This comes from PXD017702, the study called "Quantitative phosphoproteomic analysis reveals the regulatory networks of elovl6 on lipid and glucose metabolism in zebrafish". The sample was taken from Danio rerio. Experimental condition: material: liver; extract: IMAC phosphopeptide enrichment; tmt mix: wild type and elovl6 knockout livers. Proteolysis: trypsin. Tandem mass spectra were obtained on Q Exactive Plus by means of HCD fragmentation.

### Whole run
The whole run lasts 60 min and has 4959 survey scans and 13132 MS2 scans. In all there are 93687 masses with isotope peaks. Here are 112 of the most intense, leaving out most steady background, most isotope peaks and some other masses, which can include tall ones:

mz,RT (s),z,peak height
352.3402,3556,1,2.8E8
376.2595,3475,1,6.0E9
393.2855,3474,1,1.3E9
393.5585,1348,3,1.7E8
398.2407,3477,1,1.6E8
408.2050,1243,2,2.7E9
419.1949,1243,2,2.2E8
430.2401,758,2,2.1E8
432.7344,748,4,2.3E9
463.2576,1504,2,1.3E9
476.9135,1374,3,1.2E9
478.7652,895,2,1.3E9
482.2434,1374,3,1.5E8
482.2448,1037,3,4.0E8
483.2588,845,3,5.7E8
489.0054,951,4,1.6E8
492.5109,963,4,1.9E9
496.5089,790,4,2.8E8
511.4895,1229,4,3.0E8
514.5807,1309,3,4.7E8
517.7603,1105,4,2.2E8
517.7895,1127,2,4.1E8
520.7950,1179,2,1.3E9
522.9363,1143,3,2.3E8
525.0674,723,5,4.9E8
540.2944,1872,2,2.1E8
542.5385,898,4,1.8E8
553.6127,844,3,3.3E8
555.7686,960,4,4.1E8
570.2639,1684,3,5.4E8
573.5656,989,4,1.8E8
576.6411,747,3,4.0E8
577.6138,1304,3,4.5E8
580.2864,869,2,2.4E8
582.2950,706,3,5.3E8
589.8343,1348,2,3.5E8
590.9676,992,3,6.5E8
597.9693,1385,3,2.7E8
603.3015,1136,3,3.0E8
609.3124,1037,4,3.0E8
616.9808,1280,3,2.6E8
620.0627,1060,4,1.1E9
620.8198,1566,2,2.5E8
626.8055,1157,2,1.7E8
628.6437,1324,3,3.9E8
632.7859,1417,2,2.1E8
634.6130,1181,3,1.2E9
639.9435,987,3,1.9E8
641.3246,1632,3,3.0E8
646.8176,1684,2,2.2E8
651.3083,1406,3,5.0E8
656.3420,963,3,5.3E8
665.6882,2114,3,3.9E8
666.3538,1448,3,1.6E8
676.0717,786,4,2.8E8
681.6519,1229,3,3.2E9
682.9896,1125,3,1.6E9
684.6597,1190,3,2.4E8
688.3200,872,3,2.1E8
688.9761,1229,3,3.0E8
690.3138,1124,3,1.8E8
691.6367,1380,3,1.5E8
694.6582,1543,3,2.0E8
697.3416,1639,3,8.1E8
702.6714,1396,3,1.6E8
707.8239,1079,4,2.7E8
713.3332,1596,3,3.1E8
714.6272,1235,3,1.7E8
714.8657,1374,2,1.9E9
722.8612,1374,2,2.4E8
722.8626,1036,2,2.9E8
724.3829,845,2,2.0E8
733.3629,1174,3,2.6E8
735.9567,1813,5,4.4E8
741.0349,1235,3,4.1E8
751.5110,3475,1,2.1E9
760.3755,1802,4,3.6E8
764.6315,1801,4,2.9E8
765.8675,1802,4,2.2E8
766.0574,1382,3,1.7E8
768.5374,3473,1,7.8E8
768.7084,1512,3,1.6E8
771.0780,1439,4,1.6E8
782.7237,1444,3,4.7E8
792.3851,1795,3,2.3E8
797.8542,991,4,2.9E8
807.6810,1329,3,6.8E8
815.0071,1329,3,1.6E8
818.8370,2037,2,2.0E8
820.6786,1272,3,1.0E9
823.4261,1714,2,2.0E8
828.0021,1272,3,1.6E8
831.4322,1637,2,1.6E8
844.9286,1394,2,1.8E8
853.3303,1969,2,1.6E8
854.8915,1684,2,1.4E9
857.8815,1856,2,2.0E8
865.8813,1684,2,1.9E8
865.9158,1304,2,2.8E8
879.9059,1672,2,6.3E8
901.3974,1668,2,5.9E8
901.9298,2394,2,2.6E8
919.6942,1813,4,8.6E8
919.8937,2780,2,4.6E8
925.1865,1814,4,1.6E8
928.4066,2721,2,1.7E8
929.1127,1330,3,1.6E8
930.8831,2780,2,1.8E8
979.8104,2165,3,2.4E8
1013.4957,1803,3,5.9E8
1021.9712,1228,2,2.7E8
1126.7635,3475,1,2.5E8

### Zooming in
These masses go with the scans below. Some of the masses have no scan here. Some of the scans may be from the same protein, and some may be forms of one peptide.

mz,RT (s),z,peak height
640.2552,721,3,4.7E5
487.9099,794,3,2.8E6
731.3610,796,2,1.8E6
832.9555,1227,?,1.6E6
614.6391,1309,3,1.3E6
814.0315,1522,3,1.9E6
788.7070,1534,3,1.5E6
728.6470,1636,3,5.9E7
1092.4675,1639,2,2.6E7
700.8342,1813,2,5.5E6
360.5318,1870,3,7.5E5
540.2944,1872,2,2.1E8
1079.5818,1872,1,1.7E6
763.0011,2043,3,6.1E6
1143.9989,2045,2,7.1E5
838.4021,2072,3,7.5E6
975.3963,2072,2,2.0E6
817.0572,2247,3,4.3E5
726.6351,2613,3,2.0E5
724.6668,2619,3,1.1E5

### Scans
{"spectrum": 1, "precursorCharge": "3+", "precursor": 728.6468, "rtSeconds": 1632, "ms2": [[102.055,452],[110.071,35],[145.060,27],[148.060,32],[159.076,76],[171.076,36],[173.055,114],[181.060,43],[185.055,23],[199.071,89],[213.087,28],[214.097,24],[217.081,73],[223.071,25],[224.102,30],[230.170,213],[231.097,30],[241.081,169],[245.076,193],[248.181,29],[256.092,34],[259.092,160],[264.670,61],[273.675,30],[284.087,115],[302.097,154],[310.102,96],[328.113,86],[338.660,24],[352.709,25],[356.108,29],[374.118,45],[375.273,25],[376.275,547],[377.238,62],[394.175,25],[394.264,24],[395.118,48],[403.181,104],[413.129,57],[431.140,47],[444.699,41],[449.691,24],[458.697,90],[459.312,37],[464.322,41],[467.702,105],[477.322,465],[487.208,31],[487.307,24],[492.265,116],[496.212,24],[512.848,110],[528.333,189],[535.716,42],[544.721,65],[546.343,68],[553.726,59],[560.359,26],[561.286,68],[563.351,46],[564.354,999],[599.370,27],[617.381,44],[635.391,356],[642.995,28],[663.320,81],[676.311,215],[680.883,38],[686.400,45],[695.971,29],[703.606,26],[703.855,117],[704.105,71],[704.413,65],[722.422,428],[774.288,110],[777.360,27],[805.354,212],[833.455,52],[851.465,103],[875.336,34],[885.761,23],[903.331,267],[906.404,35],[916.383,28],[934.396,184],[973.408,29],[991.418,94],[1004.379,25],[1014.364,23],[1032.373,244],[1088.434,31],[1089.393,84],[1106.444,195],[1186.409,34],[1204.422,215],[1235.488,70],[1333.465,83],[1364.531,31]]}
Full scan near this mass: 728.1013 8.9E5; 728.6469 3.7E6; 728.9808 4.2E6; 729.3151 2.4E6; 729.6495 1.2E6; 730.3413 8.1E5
Fragment assignments: y1 +K(tmt) = 376.275; y2 +T = 477.322; y3 +S = 564.354; y4 +A = 635.391; y5 +S = 722.422; y6 +E = 851.465; b1 +(tmt)-F = 377.238; b2 +D = 492.265; b4 +S(ph)D = 774.288; b5 +E = 903.331; b6 +E = 1032.373; b7 +G = 1089.393; b8 +D = 1204.422; b9 +E = 1333.465; y2-18 = 459.312; y3-18 = 546.343; y3-18(2+) = 273.675; y4-18 = 617.381; y5-18 = 704.413; y5-18(2+) = 352.709; y6-18 = 833.455; b3-98 = 561.286; b4-98 = 676.311; b5-98 = 805.354; b6-98 = 934.396; b6-18 = 1014.364; b7-98 = 991.418; b8-98 = 1106.444; b8-18 = 1186.409; b9-98 = 1235.488; b10-98 = 1364.531; a5 = 875.336; a6 = 1004.379; internal GD-28 = 145.060; internal SA = 159.076; internal GD = 173.055; internal ES-18 = 199.071; internal ES = 217.081; internal EE-28 = 231.097; internal EE-18 = 241.081; internal DE = 245.076; internal EE = 259.092; internal EGD-18 = 284.087; internal EGD = 302.097; internal DEE-18 = 356.108; internal DEE = 374.118; internal DEEG = 431.140; immonium E = 102.055; tag ion = 230.170
Candidate: (tmt)-FDS(ph)DEEGDEESASTK(tmt) (0.99)

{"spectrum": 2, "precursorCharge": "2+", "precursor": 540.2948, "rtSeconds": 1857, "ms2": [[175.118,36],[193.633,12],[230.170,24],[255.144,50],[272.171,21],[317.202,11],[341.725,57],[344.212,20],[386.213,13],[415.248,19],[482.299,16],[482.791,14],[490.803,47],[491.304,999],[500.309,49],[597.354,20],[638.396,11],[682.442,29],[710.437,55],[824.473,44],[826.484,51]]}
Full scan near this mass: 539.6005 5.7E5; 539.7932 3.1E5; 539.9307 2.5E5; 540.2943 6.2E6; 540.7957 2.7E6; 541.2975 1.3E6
Fragment assignments: y1 +R = 175.118; y2 +P = 272.171; b1 +(tmt)-N = 344.212; b2 +A = 415.248; y2-17 = 255.144; y6-98 = 638.396; b4-98 = 597.354; b5-98 = 710.437; precursor-98(2+) = 491.304; tag ion = 230.170
Candidate: (tmt)-NAIS(ph)LPR (0.99)

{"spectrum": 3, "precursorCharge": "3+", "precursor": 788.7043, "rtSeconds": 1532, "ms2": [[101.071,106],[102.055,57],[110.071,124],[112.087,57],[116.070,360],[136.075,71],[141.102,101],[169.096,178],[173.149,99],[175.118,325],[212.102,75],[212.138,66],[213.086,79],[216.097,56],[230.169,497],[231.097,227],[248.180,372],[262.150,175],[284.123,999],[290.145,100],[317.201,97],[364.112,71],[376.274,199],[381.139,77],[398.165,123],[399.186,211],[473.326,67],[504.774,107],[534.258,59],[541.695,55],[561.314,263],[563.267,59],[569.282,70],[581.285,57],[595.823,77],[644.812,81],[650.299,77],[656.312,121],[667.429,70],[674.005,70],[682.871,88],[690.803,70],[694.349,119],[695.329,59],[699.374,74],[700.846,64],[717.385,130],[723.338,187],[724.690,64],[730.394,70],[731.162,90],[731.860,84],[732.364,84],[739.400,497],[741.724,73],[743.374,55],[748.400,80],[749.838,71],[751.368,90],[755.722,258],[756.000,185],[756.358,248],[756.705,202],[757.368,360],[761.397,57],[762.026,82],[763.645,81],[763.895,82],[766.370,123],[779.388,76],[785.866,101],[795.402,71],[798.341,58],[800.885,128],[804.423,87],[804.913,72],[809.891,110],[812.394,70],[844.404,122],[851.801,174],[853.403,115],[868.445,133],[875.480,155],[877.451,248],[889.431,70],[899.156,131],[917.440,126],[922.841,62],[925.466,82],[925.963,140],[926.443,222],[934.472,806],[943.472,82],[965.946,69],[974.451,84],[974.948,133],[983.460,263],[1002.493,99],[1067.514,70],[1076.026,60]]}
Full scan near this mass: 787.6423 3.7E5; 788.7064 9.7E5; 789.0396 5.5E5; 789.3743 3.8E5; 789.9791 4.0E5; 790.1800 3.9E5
Fragment assignments: y1 +P = 116.070; y2 +D = 231.097; y4 +PA = 399.186; b1 +(tmt)-S = 317.201; b11(2+) = 731.860; b15(2+) = 926.443; b16(2+) +N = 983.460; b18(2+) +PA = 1067.514; y2-18 = 213.086; y3-18 = 284.123; b7-98(2+) = 504.774; b8-98(2+) = 561.314; b9-18(2+) = 644.812; b10-18(2+) = 694.349; b11-98(2+) = 682.871; b12-18(2+) = 766.370; b13-18(2+) = 809.891; b14-18(2+) = 853.403; b15-98(2+) = 877.451; b15-18(2+) = 917.440; b16-98(2+) = 934.472; b16-18(2+) = 974.451; b16-17(2+) = 974.948; b19-98(2+) = 1076.026; internal NPAD = 398.165; immonium Q = 101.071; immonium E = 102.055; immonium H = 110.071; immonium R-17 = 112.087; tag ion = 230.169; b11(2+) 13C = 732.364
Candidate: (tmt)-SLSERHS(ph)ISVGSSSQNPADP (0.45) or (tmt)-SLS(ph)ERHSISVGSSSQNPADP (0.35)
These differ only in where the modification sits.

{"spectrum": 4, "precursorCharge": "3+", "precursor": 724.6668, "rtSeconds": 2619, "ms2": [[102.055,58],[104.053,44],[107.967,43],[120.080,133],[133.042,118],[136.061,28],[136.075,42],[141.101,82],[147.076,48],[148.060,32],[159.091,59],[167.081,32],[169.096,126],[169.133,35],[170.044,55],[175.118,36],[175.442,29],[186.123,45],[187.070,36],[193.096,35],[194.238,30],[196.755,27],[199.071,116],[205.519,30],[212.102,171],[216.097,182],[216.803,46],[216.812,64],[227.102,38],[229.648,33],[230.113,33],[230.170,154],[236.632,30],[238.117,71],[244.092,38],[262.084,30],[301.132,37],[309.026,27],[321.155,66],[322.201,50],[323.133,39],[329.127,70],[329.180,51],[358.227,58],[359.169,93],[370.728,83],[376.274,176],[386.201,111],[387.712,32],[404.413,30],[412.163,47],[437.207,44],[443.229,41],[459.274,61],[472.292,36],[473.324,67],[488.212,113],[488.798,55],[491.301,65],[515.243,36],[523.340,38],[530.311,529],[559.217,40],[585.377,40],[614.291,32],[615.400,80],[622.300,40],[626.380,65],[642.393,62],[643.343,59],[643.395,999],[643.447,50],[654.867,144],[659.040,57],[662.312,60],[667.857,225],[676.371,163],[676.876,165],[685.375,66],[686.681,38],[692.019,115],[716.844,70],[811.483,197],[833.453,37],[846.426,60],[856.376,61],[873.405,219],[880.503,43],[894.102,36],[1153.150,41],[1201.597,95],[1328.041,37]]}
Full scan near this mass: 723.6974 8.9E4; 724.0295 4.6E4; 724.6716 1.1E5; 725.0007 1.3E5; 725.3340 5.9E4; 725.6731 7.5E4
Fragment assignments: y1 +Q = 147.076; b1 +(tmt)-Q = 358.227; b2 +T = 459.274; b3 +A = 530.311; b4 +L = 643.395; b6 +PA = 811.483; b9 +C(cam)TE = 1201.597; y2-98 = 216.097; y3-98 = 329.180; y4-98 = 386.201; y5-98 = 515.243; y6-98 = 662.312; y8-98 = 873.405; a4 = 615.400; internal PAC(cam) = 329.127; internal PNF = 359.169; internal EPNF = 488.212; internal PAC(cam)TE = 559.217; immonium E = 102.055; immonium F = 120.080; immonium C(cam) = 133.042; tag ion = 230.170
Candidate: (tmt)-QTALPAC(cam)TEPNFEGLS(ph)Q (0.99)

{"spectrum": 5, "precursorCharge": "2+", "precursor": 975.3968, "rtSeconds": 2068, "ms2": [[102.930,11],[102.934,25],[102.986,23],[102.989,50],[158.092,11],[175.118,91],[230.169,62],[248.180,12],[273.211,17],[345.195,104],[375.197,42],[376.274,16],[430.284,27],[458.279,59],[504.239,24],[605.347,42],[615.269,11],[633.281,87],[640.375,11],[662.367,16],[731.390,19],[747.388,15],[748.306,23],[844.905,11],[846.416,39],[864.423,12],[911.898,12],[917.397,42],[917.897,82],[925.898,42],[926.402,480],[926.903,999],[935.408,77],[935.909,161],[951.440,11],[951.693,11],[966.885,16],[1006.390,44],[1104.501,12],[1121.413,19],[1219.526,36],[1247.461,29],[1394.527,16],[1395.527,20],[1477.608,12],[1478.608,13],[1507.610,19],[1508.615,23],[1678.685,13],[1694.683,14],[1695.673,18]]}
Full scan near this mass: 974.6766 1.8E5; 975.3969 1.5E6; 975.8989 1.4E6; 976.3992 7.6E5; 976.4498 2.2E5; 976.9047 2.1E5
Fragment assignments: y1 +R = 175.118; y3 +AE = 375.197; y4 +E = 504.239; y5 +E = 633.281; y6 +D = 748.306; y8 +EE = 1006.390; y9 +D = 1121.413; b1 +(tmt)-D = 345.195; b2 +L = 458.279; b3 +F = 605.347; b4 +G = 662.367; y1-17 = 158.092; y5-18 = 615.269; y11-98 = 1247.461; y12-98 = 1394.527; y13-98 = 1507.610; b5-98 = 731.390; b6-98 = 846.416; b8-98 = 1104.501; b9-98 = 1219.526; b11-98 = 1477.608; a2 = 430.284; precursor-98(2+) = 926.402; precursor-17(2+) = 966.885; tag ion = 230.169; precursor-98(2+) 13C = 926.903; y12-98 13C = 1395.527; b11-98 13C = 1478.608; y13-98 13C = 1508.615
Candidate: (tmt)-DLFGS(ph)DEEDEEAER (0.99)

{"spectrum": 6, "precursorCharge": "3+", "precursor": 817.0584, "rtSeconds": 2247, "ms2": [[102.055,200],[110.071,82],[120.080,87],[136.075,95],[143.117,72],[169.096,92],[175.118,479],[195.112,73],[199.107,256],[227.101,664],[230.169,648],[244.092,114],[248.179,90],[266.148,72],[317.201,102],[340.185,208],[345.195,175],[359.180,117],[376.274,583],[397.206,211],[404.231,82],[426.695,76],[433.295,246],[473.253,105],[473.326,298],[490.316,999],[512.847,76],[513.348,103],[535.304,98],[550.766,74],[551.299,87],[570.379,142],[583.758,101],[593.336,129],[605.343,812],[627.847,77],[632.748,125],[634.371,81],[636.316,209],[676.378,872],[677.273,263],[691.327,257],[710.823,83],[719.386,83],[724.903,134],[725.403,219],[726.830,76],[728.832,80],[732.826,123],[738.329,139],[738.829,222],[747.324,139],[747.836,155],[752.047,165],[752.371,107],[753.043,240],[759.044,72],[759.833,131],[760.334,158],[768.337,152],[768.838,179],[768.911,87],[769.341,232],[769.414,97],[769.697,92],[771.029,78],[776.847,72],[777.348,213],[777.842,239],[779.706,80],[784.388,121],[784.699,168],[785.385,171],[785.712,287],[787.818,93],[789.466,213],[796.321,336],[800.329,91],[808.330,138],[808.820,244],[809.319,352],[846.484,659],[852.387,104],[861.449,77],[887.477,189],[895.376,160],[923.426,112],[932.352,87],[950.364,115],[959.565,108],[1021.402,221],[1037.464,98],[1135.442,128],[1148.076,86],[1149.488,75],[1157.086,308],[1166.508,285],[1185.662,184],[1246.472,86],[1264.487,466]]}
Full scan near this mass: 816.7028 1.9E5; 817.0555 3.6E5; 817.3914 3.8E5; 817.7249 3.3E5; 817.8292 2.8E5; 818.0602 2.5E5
Fragment assignments: y1 +K(tmt) = 376.274; y2 +G = 433.295; y3 +G = 490.316; b1 +(tmt)-S = 317.201; b2 +S = 404.231; b6 = 950.364; b7 +A = 1021.402; b8 +N = 1135.442; b9 +E = 1264.487; b3-98 = 473.253; b4-98 = 636.316; b6-98 = 852.387; b6-18 = 932.352; b7-98 = 923.426; b8-98 = 1037.464; b9-98 = 1166.508; b9-18 = 1246.472; internal PEL = 340.185; internal PELG = 397.206; immonium E = 102.055; immonium Y = 136.075; tag ion = 230.169
Candidate: (tmt)-SSS(ph)YSEANEPELGLANGGK(tmt) picked at isotope +1 (0.90)

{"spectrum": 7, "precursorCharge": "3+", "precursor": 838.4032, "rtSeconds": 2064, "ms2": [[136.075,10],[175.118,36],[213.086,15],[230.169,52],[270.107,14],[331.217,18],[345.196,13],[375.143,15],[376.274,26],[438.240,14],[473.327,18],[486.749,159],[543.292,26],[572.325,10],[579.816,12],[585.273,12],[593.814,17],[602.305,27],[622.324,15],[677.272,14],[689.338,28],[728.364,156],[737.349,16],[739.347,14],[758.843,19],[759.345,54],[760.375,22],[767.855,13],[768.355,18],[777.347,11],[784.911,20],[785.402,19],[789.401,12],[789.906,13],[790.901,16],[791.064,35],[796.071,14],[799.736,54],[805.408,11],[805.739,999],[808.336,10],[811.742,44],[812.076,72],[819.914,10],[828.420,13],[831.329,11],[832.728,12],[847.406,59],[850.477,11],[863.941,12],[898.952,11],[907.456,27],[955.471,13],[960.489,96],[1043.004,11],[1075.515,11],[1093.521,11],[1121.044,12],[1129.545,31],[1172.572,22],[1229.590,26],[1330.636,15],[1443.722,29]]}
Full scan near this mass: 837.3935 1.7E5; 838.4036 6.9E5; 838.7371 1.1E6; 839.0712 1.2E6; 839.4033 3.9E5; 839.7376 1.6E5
Fragment assignments: y1 +R = 175.118; y5 = 602.305; y6 +S = 689.338; y7 +A = 760.375; y8 +S = 847.406; y9 +I = 960.489; y10 +D = 1075.515; y11 +P = 1172.572; y12 +G = 1229.590; y13 +T = 1330.636; y14 +L = 1443.722; b1 +(tmt)-T = 331.217; b12(2+) = 777.347; y3-17 = 375.143; y20-98(2+) = 1043.004; b4-98 = 572.325; b7-98(2+) = 486.749; b8-98(2+) = 543.292; b9-98(2+) = 593.814; b10-98(2+) = 622.324; b12-98(2+) = 728.364; b12-18(2+) = 768.355; b13-98(2+) = 784.911; b14-98(2+) = 828.420; b15-98(2+) = 863.941; b16-98(2+) = 907.456; b20-98(2+) = 1121.044; precursor-98(3+) = 805.739; precursor-17(3+) = 832.728; internal PD = 213.086; internal GPD = 270.107; tag ion = 230.169
Candidate: (tmt)-TTAS(ph)REDLTGPDISASPLC(cam)GR (0.60) or (tmt)-TT(ph)ASREDLTGPDISASPLC(cam)GR (0.35)
These differ only in where the modification sits.

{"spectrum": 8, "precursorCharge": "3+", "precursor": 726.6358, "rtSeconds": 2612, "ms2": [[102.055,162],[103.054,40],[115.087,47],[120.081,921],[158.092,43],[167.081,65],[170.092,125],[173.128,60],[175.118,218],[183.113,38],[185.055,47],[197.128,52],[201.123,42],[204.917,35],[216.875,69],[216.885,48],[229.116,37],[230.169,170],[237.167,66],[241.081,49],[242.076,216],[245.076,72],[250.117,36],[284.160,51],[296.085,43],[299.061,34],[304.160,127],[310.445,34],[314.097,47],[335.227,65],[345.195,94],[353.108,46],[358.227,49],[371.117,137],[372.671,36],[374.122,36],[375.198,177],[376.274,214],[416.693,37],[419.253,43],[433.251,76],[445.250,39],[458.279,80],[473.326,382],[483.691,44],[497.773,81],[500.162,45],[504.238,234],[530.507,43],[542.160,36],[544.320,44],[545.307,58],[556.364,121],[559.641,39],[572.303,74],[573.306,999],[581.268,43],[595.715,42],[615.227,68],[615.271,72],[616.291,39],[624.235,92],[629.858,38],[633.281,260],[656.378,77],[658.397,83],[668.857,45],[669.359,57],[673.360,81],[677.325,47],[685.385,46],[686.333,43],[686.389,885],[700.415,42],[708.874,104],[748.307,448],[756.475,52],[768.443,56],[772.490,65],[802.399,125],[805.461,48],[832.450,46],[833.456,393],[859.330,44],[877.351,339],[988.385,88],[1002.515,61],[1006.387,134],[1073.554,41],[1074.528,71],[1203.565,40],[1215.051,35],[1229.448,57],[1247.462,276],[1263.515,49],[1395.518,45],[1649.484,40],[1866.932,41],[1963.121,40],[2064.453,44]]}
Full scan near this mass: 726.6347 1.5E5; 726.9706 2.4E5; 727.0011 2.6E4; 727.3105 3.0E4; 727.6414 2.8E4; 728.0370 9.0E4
Relative to scan 5, the neutral mass is about 228.11 Da heavier. The peaks in common include that scan's b1, b2, y1, y3, y4, y5, y6 and y8. Moved by the same mass: scan 5's b3 to 833.456 (b5 here).
Fragment assignments: y1 +R = 175.118; y2 +E = 304.160; y3 +A = 375.198; y4 +E = 504.238; y5 +E = 633.281; y6 +D = 748.307; y7 +E = 877.351; y8 +E = 1006.387; b1 +(tmt)-D = 345.195; b2 +I = 458.279; b3 +D = 573.306; b4 +L = 686.389; b5 +F = 833.456; y1-17 = 158.092; y5-18 = 615.271; y7-18 = 859.330; y8-18 = 988.385; y11-98 = 1247.462; y11-98(2+) = 624.235; b8-98 = 1074.528; b9-98 = 1203.565; a3 = 545.307; a4 = 658.397; a5 = 805.461; internal ID-28 = 201.123; internal ID = 229.116; internal DE = 245.076; immonium E = 102.055; immonium F = 120.081; tag ion = 230.169
Candidate: (tmt)-DIDLFGS(ph)DEEDEEAER (0.99)

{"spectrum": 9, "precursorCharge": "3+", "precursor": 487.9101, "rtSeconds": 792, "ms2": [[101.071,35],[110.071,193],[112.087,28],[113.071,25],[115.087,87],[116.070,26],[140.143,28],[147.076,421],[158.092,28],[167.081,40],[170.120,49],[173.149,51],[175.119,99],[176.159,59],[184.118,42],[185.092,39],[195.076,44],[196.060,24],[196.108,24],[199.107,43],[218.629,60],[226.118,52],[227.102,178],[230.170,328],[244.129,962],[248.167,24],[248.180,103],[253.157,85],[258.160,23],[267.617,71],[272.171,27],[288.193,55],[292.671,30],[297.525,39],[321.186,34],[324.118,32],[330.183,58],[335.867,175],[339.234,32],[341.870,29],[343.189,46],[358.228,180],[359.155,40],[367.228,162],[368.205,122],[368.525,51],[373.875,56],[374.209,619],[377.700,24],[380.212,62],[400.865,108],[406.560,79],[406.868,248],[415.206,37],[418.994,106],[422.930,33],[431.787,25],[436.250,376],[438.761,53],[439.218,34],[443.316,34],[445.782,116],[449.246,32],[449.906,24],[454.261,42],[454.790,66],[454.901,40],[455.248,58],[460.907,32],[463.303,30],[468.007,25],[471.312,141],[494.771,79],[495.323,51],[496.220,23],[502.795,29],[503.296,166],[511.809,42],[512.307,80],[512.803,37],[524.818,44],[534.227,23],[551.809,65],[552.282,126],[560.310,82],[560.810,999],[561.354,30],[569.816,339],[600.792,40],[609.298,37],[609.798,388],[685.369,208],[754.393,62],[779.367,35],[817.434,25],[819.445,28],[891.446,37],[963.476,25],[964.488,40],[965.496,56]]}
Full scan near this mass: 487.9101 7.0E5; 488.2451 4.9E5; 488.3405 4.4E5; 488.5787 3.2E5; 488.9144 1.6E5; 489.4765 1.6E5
Fragment assignments: y1 +Q = 147.076; y2 +P = 244.129; y3 +D = 359.155; b1 +(tmt)-H = 367.228; b1(2+) = 184.118; b2 +S(ph) = 534.227; b2(2+) = 267.617; b4(2+) +PK(tmt) = 494.771; b5(2+) +D = 552.282; b6(2+) +D = 609.798; y2-18 = 226.118; y2-17 = 227.102; b2-98 = 436.250; b2-98(2+) = 218.629; b4-98(2+) = 445.782; b5-98(2+) = 503.296; b6-98(2+) = 560.810; b6-18(2+) = 600.792; a1 = 339.234; precursor-98(3+) = 455.248; internal PK(tmt)DD = 685.369; immonium Q = 101.071; immonium H = 110.071; tag ion = 230.170
Candidate: (tmt)-HS(ph)PK(tmt)DDPQ (0.99)

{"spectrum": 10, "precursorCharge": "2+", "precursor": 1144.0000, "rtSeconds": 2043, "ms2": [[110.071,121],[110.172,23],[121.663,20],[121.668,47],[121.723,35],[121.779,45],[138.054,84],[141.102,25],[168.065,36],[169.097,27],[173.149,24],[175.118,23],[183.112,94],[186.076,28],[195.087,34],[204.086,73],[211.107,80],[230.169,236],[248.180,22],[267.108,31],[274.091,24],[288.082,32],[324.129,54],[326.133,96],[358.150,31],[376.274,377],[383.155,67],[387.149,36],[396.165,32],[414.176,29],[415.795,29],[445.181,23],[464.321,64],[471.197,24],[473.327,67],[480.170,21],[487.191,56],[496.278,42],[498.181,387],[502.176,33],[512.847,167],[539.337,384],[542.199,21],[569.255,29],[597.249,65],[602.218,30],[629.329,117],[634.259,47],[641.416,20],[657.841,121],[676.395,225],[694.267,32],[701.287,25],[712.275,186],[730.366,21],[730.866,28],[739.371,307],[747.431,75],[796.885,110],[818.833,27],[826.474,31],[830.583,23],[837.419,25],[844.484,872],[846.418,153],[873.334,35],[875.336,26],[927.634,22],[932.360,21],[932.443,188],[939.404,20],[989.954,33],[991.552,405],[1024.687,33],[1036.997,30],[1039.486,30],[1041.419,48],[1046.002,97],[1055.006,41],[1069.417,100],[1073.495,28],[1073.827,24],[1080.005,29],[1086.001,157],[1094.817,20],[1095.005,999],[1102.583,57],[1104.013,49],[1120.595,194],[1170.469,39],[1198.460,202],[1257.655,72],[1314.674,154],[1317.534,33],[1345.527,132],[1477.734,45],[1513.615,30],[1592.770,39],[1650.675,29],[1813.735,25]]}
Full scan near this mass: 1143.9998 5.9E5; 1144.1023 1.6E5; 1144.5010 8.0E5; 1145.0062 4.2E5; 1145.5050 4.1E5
Fragment assignments: y1 +K(tmt) = 376.274; y2 +Y = 539.337; y3 +H = 676.395; y4 +A = 747.431; y5 +P = 844.484; y6 +F = 991.552; y7 +E = 1120.595; y8 +H = 1257.655; y8(2+) = 629.329; y9 +G = 1314.674; y9(2+) = 657.841; y10 +Y = 1477.734; y10(2+) = 739.371; y11 +D = 1592.770; y11(2+) = 796.885; y12(2+) +V = 846.418; y14(2+) +GD = 932.443; y15(2+) +D = 989.954; y16(2+) +V = 1039.486; y7-18 = 1102.583; y10-18(2+) = 730.366; y12-18(2+) = 837.419; b2-98 = 211.107; b3-98 = 326.133; b4-98 = 383.155; b5-98 = 498.181; b6-98 = 597.249; b7-98 = 712.275; b8-98 = 875.336; b9-98 = 932.360; b10-98 = 1069.417; b11-98 = 1198.460; b12-98 = 1345.527; b14-98 = 1513.615; b15-98 = 1650.675; b16-98 = 1813.735; precursor-98(2+) = 1095.005; internal PA-28 = 141.102; internal PA = 169.097; internal GH = 195.087; internal HE = 267.108; internal DGD = 288.082; internal GHE = 324.129; internal YGH = 358.150; internal VDGD = 387.149; internal HEF-18 = 396.165; internal HEF = 414.176; internal GHEF = 471.197; internal YGHE = 487.191; immonium H = 110.071; tag ion = 230.169; y10-18(2+) 13C = 730.866
Candidate: (ac)-S(ph)VDGDVDYGHEFPAHYK(tmt) (0.99)

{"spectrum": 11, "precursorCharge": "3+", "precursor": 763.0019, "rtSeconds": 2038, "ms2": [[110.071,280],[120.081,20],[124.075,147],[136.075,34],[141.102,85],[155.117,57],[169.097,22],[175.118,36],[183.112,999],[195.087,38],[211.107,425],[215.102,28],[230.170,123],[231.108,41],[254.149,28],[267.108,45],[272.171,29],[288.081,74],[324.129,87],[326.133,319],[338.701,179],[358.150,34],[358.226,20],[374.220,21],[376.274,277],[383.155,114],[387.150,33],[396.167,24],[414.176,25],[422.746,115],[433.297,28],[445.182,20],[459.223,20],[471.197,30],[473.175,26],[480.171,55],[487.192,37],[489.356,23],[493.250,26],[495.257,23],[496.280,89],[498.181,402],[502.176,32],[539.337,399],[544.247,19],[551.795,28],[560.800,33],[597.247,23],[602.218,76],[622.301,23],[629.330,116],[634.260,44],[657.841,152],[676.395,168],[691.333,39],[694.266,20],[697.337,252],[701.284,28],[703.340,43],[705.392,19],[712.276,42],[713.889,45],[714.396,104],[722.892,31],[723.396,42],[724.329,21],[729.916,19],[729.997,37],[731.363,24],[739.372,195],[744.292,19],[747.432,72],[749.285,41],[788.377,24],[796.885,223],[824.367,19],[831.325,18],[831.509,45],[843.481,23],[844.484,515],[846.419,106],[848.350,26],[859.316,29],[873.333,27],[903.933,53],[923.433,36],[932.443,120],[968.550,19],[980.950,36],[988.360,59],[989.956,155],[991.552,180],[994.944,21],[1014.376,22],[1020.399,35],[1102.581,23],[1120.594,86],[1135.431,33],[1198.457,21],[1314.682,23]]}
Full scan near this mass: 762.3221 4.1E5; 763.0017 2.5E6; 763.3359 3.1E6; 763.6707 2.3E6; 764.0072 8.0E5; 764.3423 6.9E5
The same neutral mass as scan 10, at another charge and at about the same time. Shared peaks include scan 10's y8(2+), y9, y9(2+), y10(2+), y11(2+), y12(2+), y14(2+) and y15(2+).
Fragment assignments: y1 +K(tmt) = 376.274; y2 +Y = 539.337; y3 +H = 676.395; y3(2+) = 338.701; y4 +A = 747.432; y4(2+) = 374.220; y5 +P = 844.484; y5(2+) = 422.746; y6 +F = 991.552; y6(2+) = 496.280; y7 +E = 1120.594; y7(2+) = 560.800; y8(2+) +H = 629.330; y9 +G = 1314.682; y9(2+) = 657.841; y10(2+) +Y = 739.372; y11(2+) +D = 796.885; y12(2+) +V = 846.419; y13(2+) +D = 903.933; y14(2+) +G = 932.443; y15(2+) +D = 989.956; y7-18 = 1102.581; y7-18(2+) = 551.795; y11-17(2+) = 788.377; y14-18(2+) = 923.433; y15-18(2+) = 980.950; b2-98 = 211.107; b3-98 = 326.133; b4-98 = 383.155; b5-98 = 498.181; b6-98 = 597.247; b7-98 = 712.276; b11-98 = 1198.457; internal PA-28 = 141.102; internal PA = 169.097; internal GH = 195.087; internal VD = 215.102; internal HE = 267.108; internal DGD = 288.081; internal GHE = 324.129; internal YGH = 358.150; internal VDGD = 387.150; internal HEF-18 = 396.167; internal HEF = 414.176; internal GHEF = 471.197; internal DYGH = 473.175; internal YGHE = 487.192; immonium H = 110.071; immonium F = 120.081; immonium Y = 136.075; tag ion = 230.170
Candidate: (ac)-S(ph)VDGDVDYGHEFPAHYK(tmt) (0.99)

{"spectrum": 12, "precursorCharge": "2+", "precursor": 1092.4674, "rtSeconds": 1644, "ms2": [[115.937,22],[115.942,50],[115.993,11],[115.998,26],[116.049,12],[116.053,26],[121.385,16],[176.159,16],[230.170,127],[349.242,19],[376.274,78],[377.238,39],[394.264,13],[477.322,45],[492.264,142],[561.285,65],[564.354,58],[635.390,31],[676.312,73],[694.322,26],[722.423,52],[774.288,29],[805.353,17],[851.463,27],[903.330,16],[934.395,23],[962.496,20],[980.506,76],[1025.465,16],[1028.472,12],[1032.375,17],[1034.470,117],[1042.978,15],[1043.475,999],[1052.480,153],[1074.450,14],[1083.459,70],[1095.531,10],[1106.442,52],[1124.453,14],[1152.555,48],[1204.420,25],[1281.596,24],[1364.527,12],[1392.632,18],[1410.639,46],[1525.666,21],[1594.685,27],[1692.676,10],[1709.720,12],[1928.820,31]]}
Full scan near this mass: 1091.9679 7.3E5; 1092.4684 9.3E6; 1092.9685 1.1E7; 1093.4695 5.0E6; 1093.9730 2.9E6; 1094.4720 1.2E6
Same neutral mass as scan 1, in a different charge state and at about the same time. Shared peaks include that scan's b6, b8, y1, y2, y3, y4, y5 and y6.
Fragment assignments: y1 +K(tmt) = 376.274; y2 +T = 477.322; y3 +S = 564.354; y4 +A = 635.390; y5 +S = 722.423; y6 +E = 851.463; y7 +E = 980.506; y8 +D = 1095.531; y9 +G = 1152.555; y10 +E = 1281.596; y11 +E = 1410.639; y12 +D = 1525.666; y13 +S(ph) = 1692.676; b1 +(tmt)-F = 377.238; b2 +D = 492.264; b4 +S(ph)D = 774.288; b5 +E = 903.330; b6 +E = 1032.375; b8 +GD = 1204.420; y7-18 = 962.496; y11-18 = 1392.632; y13-98 = 1594.685; y14-98 = 1709.720; b3-98 = 561.285; b4-98 = 676.312; b5-98 = 805.353; b6-98 = 934.395; b8-98 = 1106.442; b10-98 = 1364.527; a1 = 349.242; precursor-98(2+) = 1043.475; precursor-18(2+) = 1083.459; tag ion = 230.170
Candidate: (tmt)-FDS(ph)DEEGDEESASTK(tmt) (0.99)

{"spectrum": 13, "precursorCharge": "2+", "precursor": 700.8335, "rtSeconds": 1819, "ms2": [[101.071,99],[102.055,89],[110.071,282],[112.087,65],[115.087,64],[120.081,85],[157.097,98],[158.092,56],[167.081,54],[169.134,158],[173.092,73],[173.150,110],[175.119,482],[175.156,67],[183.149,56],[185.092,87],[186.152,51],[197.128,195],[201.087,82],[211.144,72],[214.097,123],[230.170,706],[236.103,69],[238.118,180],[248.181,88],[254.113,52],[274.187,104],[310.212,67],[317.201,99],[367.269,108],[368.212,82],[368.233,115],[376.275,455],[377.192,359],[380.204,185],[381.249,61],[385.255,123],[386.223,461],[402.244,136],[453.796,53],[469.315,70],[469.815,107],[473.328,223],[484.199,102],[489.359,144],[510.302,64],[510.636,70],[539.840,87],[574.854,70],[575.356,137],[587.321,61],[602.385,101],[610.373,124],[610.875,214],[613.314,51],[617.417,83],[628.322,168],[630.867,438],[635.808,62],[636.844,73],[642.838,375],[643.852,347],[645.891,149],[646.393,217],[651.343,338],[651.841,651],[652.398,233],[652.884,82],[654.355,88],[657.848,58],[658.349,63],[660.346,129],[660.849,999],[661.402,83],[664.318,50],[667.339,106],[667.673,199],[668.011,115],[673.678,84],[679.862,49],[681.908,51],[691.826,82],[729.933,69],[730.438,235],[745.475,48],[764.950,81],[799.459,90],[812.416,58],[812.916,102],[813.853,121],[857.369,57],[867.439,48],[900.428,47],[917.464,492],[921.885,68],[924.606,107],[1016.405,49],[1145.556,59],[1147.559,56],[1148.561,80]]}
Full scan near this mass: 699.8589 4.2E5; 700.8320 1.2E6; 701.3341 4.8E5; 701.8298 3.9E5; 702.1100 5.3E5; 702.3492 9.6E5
Fragment assignments: y1 +R = 175.119; y3 +PI = 385.255; y7 = 917.464; b1 +(tmt)-S = 317.201; b2 +S(ph) = 484.199; b6 = 1016.405; y1-17 = 158.092; b2-98 = 386.223; precursor-98(2+) = 651.841; precursor-18(2+) = 691.826; immonium Q = 101.071; immonium R-17 = 112.087; immonium F = 120.081; tag ion = 230.170
Candidate: (tmt)-SS(ph)PC(cam)FQPIR (0.35)

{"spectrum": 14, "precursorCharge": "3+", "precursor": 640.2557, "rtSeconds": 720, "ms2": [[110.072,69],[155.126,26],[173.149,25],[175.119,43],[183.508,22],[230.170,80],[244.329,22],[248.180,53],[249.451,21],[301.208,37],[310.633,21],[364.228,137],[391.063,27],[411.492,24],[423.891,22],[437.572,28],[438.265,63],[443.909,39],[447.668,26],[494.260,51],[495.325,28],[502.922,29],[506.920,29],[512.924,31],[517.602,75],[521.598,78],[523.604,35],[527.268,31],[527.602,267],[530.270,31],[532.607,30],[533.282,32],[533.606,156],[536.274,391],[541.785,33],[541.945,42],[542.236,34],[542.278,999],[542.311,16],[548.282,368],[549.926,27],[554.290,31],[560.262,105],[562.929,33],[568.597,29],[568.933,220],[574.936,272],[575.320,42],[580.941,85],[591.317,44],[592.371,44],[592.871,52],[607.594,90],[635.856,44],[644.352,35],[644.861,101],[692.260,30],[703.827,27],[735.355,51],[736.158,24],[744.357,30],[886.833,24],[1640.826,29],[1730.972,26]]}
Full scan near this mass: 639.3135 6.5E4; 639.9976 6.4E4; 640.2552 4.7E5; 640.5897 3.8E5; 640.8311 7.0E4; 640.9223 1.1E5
Fragment assignments: nothing assigned
Candidate: no confident match

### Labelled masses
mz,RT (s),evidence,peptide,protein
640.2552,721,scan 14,unknown,-
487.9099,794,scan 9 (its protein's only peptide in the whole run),(tmt)-HS(ph)PK(tmt)DDPQ,si:ch73-120g24.5 (rests on one peptide)
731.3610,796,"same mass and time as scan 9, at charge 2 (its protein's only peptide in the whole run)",(tmt)-HS(ph)PK(tmt)DDPQ,si:ch73-120g24.5 (rests on one peptide)
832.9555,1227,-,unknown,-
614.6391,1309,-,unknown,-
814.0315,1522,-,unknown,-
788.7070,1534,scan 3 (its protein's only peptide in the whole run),(tmt)-SLSERHS(ph)ISVGSSSQNPADP (only a guess),"pnpt1, if the peptide is right (rests on one peptide)"
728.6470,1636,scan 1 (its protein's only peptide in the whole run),(tmt)-FDS(ph)DEEGDEESASTK(tmt),ssb (rests on one peptide)
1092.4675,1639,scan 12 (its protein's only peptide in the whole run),(tmt)-FDS(ph)DEEGDEESASTK(tmt),ssb (rests on one peptide)
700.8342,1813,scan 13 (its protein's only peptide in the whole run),(tmt)-SS(ph)PC(cam)FQPIR (only a guess),"cep85, if the peptide is right (rests on one peptide)"
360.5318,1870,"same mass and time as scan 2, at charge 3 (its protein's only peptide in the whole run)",(tmt)-NAIS(ph)LPR,cdc42ep1a (rests on one peptide)
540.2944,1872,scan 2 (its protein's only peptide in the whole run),(tmt)-NAIS(ph)LPR,cdc42ep1a (rests on one peptide)
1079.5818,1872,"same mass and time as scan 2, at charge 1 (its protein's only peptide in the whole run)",(tmt)-NAIS(ph)LPR,cdc42ep1a (rests on one peptide)
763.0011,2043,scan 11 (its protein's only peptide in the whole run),(ac)-S(ph)VDGDVDYGHEFPAHYK(tmt),znf131 (rests on one peptide)
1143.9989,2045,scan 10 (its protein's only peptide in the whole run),(ac)-S(ph)VDGDVDYGHEFPAHYK(tmt),znf131 (rests on one peptide)
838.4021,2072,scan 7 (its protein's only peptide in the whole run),(tmt)-TTAS(ph)REDLTGPDISASPLC(cam)GR (site uncertain),ralgps2 (rests on one peptide)
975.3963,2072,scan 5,(tmt)-DLFGS(ph)DEEDEEAER,eef1da
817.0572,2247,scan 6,(tmt)-SSS(ph)YSEANEPELGLANGGK(tmt) picked at isotope +1,dab2ipb
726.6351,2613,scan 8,(tmt)-DIDLFGS(ph)DEEDEEAER,eef1da
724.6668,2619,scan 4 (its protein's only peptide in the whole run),(tmt)-QTALPAC(cam)TEPNFEGLS(ph)Q,zgc:112255 (rests on one peptide)

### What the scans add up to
- Scans 5 and 8: 2 peptides of Eukaryotic translation elongation factor 1 delta a (Guanine nucleotide exchange protein) isoform X1 (eef1da, A0A8M6Z1P2). These scans cover residues 340-355 of its 463 residues.